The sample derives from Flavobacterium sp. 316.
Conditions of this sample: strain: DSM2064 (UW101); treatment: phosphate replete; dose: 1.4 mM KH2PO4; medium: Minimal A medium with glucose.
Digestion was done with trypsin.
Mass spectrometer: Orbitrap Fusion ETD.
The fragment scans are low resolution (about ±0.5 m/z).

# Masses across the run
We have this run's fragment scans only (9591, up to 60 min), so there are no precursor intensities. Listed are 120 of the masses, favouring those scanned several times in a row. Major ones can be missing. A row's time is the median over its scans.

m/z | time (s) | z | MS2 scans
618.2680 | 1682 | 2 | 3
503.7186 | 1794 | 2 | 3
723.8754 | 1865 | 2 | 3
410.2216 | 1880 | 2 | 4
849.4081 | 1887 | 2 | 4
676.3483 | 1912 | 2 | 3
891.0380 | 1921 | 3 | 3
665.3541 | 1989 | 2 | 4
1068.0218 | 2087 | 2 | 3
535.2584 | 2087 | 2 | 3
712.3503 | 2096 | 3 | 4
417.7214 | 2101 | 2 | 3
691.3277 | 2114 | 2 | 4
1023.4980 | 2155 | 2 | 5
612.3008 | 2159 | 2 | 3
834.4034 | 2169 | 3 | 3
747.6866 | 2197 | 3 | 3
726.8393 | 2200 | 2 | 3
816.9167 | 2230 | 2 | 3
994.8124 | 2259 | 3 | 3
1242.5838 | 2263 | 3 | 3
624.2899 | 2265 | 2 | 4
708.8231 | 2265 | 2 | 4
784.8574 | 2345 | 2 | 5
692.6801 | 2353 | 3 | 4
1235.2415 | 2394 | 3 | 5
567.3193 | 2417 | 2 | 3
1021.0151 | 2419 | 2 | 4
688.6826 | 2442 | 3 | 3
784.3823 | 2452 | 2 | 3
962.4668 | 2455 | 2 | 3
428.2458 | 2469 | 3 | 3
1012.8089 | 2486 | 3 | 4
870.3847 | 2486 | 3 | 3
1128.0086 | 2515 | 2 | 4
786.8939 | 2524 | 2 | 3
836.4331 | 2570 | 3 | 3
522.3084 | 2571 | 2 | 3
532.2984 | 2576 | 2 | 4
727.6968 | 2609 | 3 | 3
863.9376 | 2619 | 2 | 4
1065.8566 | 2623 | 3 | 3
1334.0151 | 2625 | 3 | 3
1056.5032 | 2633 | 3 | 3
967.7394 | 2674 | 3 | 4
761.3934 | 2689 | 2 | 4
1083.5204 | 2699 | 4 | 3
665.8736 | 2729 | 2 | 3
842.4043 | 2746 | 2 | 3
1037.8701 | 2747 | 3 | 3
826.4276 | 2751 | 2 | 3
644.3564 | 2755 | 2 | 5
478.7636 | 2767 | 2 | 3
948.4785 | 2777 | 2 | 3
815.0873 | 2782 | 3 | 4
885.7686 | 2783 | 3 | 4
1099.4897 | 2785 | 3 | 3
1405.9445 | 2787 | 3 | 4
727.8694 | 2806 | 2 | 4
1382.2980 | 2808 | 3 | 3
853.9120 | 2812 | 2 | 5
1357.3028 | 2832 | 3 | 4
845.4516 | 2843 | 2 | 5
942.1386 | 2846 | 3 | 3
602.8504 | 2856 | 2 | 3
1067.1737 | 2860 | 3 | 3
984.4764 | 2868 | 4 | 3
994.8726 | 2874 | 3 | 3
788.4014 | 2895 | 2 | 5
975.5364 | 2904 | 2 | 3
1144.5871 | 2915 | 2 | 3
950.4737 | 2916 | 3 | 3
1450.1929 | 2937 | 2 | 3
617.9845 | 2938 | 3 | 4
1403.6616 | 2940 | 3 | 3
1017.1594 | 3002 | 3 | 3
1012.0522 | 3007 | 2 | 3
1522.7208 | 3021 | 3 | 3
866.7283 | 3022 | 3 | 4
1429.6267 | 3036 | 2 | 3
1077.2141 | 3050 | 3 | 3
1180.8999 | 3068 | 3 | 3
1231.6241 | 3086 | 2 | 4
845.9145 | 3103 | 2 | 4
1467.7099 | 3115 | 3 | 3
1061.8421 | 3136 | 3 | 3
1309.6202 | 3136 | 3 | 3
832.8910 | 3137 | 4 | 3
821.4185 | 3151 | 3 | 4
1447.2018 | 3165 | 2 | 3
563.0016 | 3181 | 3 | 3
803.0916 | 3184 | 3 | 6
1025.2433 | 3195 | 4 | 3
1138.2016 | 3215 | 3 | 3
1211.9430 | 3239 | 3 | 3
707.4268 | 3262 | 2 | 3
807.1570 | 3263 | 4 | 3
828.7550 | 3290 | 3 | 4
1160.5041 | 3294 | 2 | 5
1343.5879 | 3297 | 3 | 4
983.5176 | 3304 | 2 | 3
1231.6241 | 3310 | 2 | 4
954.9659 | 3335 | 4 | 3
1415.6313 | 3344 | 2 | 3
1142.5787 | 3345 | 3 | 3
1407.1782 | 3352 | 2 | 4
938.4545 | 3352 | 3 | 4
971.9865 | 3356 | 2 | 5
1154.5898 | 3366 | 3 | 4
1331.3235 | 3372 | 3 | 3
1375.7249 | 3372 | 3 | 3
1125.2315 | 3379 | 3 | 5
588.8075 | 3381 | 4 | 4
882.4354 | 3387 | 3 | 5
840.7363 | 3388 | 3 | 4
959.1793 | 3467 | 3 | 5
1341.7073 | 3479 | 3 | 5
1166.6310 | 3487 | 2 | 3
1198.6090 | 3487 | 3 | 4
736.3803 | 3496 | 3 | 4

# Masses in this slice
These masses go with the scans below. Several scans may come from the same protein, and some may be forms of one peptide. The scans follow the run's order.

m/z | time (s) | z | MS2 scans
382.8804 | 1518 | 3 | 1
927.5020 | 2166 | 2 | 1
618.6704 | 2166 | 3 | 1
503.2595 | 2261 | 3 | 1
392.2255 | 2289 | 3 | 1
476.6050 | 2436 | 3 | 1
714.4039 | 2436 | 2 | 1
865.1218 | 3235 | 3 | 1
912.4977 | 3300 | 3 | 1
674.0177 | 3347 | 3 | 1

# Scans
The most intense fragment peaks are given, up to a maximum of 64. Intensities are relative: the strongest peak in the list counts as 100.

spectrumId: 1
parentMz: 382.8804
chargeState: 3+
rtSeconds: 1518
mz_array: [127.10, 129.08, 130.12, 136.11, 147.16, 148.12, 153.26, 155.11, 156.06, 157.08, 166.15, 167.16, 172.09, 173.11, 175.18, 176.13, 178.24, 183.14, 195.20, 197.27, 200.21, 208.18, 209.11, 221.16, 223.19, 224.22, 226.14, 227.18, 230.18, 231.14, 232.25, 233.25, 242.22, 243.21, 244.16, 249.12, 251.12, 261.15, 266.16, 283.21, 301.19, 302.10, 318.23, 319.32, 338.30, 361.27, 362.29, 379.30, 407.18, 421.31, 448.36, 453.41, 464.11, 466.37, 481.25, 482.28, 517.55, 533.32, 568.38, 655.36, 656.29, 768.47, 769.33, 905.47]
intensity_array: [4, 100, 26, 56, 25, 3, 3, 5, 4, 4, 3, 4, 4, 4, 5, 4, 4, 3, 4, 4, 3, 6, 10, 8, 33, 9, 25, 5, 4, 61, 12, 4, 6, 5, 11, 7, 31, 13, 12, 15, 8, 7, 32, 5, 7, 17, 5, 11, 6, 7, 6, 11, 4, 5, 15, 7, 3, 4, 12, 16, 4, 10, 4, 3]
Peptide candidates:
* IKHLSSYGNK, 0.99
Identified fragments:
129.08 y1-H2O
136.11 imm(Y)
147.16 y1
223.19 b6 3+
242.22 b2
244.16 y2-NH3
261.15 y2
301.19 y3-NH3
318.23 y3
361.27 b3-H2O
379.30 b3
453.41 y8 2+
481.25 y4
517.55 y9 2+
568.38 y5
655.36 y6
656.29 y6 13C
768.47 y7
769.33 y7 13C
905.47 y8

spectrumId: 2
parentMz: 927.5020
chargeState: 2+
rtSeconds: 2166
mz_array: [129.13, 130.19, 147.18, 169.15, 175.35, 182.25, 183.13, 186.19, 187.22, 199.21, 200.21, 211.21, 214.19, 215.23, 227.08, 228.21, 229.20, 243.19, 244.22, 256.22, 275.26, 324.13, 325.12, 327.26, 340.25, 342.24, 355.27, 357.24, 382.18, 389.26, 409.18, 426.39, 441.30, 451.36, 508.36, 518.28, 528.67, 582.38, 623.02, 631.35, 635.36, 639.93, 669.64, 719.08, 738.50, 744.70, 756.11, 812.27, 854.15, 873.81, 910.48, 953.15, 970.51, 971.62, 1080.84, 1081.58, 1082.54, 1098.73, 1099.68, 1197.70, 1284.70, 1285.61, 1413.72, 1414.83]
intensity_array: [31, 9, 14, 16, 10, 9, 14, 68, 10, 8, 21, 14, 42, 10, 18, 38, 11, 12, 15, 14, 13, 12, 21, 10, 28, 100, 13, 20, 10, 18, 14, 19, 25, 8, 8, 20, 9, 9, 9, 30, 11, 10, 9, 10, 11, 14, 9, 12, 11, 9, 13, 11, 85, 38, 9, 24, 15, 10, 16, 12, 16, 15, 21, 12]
Peptide candidates:
* NVQVESVQPEIIENKK, 0.99
Identified fragments:
129.13 y1-H2O
147.18 y1
186.19 a2
214.19 b2
275.26 y2
324.13 b3-H2O
325.12 b3-NH3
342.24 b3
389.26 y3
441.30 b4
518.28 y4
631.35 y5
970.51 y8
971.62 y8 13C
1081.58 y9-NH3
1082.54 y9-NH3 13C
1098.73 y9
1197.70 y10
1284.70 y11
1285.61 y11 13C
1413.72 y12
1414.83 y12 13C

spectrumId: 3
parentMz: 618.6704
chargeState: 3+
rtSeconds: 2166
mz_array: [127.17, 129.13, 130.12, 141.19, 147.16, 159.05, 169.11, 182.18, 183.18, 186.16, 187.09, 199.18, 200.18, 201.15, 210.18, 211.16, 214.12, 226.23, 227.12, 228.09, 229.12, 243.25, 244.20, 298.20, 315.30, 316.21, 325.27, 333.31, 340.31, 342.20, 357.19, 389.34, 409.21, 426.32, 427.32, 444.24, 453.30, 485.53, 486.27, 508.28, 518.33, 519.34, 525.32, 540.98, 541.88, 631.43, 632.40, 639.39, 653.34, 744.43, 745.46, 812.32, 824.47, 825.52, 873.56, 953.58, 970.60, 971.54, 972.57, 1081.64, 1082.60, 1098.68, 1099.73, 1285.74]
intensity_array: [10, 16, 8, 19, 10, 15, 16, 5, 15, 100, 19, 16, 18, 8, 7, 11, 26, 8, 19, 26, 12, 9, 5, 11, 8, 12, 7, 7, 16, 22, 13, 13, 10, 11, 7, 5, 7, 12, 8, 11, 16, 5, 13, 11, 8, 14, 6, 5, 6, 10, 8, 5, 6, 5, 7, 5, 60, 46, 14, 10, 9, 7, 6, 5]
Same neutral mass as scan 2, at another charge and at about the same time. Recurring here: that scan's b2, b3, y1, y3, y4, y5, y8 and y9.
Peptide candidates:
* NVQVESVQPEIIENKK, 0.99
Identified fragments:
129.13 y1-H2O
147.16 y1
186.16 a2
214.12 b2
316.21 y5 2+
325.27 b3-NH3
342.20 b3
389.34 y3
518.33 y4
519.34 y4 13C
540.98 y9-H2O 2+
631.43 y5
632.40 y5 13C
639.39 b6-H2O
744.43 y6
873.56 y7
970.60 y8
971.54 y8 13C
1081.64 y9-NH3
1098.68 y9

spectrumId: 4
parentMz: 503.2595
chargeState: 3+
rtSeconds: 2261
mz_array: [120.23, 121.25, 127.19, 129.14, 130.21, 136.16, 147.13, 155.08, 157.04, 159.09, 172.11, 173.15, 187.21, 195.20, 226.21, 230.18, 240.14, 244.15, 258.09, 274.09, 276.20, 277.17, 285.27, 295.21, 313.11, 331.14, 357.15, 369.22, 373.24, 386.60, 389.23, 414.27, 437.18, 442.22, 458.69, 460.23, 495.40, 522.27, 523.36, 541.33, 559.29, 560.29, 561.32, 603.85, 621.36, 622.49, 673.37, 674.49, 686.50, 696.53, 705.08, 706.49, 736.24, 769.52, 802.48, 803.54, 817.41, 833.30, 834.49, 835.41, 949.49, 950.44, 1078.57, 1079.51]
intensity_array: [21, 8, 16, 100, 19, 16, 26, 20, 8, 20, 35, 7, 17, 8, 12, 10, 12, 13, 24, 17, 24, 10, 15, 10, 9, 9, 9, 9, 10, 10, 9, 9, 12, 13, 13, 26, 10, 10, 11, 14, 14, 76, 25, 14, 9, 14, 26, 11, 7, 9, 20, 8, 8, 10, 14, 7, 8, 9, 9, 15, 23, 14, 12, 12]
Peptide candidates:
* VSDKEFEIGNIEK, 0.99
Identified fragments:
120.23 imm(F)
129.14 y1-H2O
147.13 y1
159.09 a2
187.21 b2
195.20 y3 2+
274.09 a3
276.20 y2
389.23 y3
541.33 b5-H2O
559.29 b5
560.29 y5
561.32 y5 13C
603.85 y10 2+
673.37 y6
674.49 y6 13C
705.08 y12 2+
706.49 b6
802.48 y7
803.54 y7 13C
817.41 b7-H2O
835.41 b7
949.49 y8
950.44 y8 13C
1078.57 y9

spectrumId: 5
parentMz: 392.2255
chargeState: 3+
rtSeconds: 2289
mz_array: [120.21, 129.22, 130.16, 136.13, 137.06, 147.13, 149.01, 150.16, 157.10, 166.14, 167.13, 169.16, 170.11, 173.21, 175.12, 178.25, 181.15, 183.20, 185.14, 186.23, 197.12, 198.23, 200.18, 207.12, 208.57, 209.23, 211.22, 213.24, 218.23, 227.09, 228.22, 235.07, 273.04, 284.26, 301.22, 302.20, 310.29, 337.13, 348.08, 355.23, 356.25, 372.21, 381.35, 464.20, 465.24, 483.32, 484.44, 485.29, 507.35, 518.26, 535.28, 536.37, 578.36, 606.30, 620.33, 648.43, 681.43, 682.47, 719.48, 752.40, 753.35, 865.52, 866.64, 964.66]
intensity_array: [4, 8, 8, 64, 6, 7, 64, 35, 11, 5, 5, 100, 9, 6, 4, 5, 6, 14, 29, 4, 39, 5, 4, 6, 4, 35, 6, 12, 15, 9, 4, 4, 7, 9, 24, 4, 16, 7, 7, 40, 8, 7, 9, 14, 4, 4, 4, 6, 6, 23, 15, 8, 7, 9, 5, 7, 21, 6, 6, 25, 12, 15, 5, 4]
Peptide candidates:
* LPVLAYYHAK, 0.99
Identified fragments:
129.22 y1-H2O
136.13 imm(Y)
147.13 y1
178.25 y3 2+
183.20 a2
200.18 y2-H2O
211.22 b2
218.23 y2
310.29 b3
355.23 y3
356.25 y3 13C
518.26 y4
681.43 y5
682.47 y5 13C
752.40 y6
753.35 y6 13C
865.52 y7
866.64 y7 13C
964.66 y8

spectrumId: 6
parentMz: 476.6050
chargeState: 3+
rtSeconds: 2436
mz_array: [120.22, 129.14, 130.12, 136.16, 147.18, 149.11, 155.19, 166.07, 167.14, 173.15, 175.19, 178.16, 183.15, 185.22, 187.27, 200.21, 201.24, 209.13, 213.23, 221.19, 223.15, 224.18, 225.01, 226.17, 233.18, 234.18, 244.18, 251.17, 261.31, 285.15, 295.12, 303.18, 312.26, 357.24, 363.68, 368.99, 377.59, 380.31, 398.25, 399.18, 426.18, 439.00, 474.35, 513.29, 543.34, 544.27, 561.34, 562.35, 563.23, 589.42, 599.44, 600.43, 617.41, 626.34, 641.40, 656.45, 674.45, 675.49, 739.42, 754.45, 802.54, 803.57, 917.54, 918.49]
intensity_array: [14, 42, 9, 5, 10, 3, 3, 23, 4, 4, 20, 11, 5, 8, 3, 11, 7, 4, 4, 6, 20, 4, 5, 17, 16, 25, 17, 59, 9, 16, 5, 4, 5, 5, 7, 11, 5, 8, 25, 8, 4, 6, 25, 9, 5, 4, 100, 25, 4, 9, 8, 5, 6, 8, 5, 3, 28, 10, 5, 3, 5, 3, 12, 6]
Peptide candidates:
* LHFLDKISGLER, 0.99
Identified fragments:
120.22 imm(F)
175.19 y1
209.13 y3 2+
223.15 a2
233.18 b2-H2O
251.17 b2
368.99 b6-H2O 2+
380.31 b3-H2O
398.25 b3
474.35 y4
543.34 y5-H2O
561.34 y5
562.35 y5 13C
589.42 y10 2+
626.34 b5
656.45 y6-H2O
674.45 y6
675.49 y6 13C
754.45 b6
802.54 y7
803.57 y7 13C
917.54 y8
918.49 y8 13C

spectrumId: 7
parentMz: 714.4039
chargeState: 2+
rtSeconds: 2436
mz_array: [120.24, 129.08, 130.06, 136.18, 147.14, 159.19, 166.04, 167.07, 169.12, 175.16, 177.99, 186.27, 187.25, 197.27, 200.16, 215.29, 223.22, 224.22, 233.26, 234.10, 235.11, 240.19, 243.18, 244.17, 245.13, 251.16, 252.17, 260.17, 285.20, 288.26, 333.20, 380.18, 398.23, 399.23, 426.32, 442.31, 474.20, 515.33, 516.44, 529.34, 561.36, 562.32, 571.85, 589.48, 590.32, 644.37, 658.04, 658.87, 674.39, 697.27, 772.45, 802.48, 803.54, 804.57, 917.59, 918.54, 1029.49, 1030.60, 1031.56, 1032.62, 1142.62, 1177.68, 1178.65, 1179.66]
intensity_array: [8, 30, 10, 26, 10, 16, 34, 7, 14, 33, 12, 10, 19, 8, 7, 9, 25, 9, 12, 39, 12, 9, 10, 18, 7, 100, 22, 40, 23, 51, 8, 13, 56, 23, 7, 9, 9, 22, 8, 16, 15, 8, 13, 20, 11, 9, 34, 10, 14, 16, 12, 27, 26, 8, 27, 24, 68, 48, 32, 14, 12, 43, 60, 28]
Same neutral mass as scan 6, at another charge and at about the same time. Shared peaks include scan 6's b3, y1, y4, y5, y6, y7, y8 and y10 2+.
Peptide candidates:
* LHFLDKISGLER, 0.99
Identified fragments:
120.24 imm(F)
175.16 y1
223.22 a2
251.16 b2
380.18 b3-H2O
398.23 b3
474.20 y4
561.36 y5
589.48 y10 2+
658.04 y11 2+
674.39 y6
802.48 y7
917.59 y8
1030.60 y9
1031.56 y9 13C
1177.68 y10

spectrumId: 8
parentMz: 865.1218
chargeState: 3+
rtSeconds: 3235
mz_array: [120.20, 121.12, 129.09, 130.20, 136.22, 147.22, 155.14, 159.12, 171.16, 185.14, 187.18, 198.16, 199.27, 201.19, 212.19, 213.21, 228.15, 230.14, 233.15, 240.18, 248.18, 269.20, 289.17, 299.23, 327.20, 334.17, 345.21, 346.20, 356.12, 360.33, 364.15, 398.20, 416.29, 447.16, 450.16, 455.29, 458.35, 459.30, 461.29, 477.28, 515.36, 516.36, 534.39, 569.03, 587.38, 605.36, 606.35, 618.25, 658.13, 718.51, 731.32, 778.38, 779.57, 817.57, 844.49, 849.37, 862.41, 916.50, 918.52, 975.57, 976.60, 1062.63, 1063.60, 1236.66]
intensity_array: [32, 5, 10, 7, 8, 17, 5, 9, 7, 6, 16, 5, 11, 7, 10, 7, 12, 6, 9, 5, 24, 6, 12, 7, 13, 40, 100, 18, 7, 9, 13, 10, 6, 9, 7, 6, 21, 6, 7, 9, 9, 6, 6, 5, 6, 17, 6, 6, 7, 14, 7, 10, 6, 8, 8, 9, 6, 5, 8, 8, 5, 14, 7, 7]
Peptide candidates:
* DAFLSGTGLVGPNSSQSGTVIFIPTK, 0.99
Identified fragments:
120.20 imm(F)
129.09 y1-H2O
147.22 y1
159.12 a2
187.18 b2
248.18 y2
327.20 y3-H2O
334.17 b3
345.21 y3
447.16 b4
458.35 y4
459.30 y4 13C
534.39 b5
587.38 y5-H2O
605.36 y5
718.51 y6
817.57 y7
844.49 b9-H2O
862.41 b9
918.52 y8
975.57 y9
976.60 y9 13C
1062.63 y10
1063.60 y10 13C

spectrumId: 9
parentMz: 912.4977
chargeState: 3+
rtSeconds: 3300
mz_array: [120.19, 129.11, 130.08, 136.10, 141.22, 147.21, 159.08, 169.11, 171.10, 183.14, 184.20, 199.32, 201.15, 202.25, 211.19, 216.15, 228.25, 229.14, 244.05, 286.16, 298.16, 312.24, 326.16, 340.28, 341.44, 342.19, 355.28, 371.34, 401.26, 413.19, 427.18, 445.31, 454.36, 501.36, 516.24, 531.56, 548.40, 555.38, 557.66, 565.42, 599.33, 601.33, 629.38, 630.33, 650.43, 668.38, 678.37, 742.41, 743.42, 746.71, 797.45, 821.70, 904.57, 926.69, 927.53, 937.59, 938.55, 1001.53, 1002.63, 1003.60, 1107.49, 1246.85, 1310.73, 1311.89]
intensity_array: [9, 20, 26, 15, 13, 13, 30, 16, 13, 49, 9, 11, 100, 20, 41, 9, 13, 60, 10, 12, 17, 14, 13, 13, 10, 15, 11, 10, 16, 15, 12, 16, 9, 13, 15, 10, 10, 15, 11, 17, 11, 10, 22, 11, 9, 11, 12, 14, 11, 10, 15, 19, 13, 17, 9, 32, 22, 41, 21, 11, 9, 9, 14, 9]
Peptide candidates:
* DILGDDPLTDKIEPIVPAEM[+15.9949]ALLIK, 0.90
Identified fragments:
129.11 y1-H2O
130.08 y1-NH3
147.21 y1
201.15 a2
211.19 b2-H2O
229.14 b2
342.19 b3
355.28 y3-H2O
501.36 y9 2+
557.66 y5
601.33 a6
629.38 b6
630.33 b6 13C
904.57 y8
1001.53 y9
1002.63 y9 13C
1310.73 y12 or y24 2+

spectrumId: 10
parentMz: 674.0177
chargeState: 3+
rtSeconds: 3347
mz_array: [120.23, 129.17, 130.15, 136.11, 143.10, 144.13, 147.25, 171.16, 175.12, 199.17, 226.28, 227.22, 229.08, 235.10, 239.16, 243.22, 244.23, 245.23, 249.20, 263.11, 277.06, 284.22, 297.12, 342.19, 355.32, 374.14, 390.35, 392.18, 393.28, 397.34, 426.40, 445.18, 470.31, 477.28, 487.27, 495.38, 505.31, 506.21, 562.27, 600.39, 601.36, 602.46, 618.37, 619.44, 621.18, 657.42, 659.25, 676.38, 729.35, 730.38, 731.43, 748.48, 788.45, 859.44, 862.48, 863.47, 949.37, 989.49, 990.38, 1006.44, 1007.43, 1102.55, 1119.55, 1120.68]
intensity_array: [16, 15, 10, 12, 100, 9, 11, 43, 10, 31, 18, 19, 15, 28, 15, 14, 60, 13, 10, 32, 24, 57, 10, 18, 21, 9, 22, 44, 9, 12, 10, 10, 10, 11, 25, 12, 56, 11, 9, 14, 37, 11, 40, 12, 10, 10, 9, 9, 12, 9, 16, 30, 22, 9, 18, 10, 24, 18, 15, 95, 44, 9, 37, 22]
Peptide candidates:
* GLLIDFEIIGSNFNNEPK, 0.99
Identified fragments:
120.23 imm(F)
129.17 y1-H2O
143.10 a2
147.25 y1
171.16 b2
199.17 b4 2+
244.23 y2
284.22 b3
397.34 b4
487.27 y4
601.36 y5
602.46 y5 13C
659.25 b6
748.48 y6
788.45 b7
862.48 y7
863.47 y7 13C
949.37 y8
989.49 y9-NH3
1006.44 y9
1007.43 y9 13C
1102.55 y10-NH3
1119.55 y10
1120.68 y10 13C

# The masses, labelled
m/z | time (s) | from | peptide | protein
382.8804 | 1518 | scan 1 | IKHLSSYGNK | Por secretion system C-terminal sorting domain-containing protein (A0A444VSI7)
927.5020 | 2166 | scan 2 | NVQVESVQPEIIENKK | Por secretion system C-terminal sorting domain-containing protein (A0A444VSI7)
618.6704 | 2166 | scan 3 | NVQVESVQPEIIENKK | Por secretion system C-terminal sorting domain-containing protein (A0A444VSI7)
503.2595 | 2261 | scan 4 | VSDKEFEIGNIEK | Por secretion system C-terminal sorting domain-containing protein (A0A444VSI7)
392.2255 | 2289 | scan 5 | LPVLAYYHAK | Por secretion system C-terminal sorting domain-containing protein (A0A444VSI7)
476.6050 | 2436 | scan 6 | LHFLDKISGLER | Por secretion system C-terminal sorting domain-containing protein (A0A444VSI7)
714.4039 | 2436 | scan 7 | LHFLDKISGLER | Por secretion system C-terminal sorting domain-containing protein (A0A444VSI7)
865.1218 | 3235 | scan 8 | DAFLSGTGLVGPNSSQSGTVIFIPTK | Por secretion system C-terminal sorting domain-containing protein (A0A444VSI7)
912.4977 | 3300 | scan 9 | DILGDDPLTDKIEPIVPAEM[+15.9949]ALLIK | Por secretion system C-terminal sorting domain-containing protein (A0A444VSI7)
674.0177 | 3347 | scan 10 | GLLIDFEIIGSNFNNEPK | Por secretion system C-terminal sorting domain-containing protein (A0A444VSI7)

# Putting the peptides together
- Scans 1, 2, 3, 4, 5, 6, 7, 8, 9 and 10: 8 peptides of Por secretion system C-terminal sorting domain-containing protein (NU08_4542, A0A444VSI7, Flavobacterium anhuiense). These scans cover residues 1010-1019, 1711-1736, 1789-1813, 1822-1855, 1894-1903, 2039-2050 and 2539-2551 of its 2759 residues.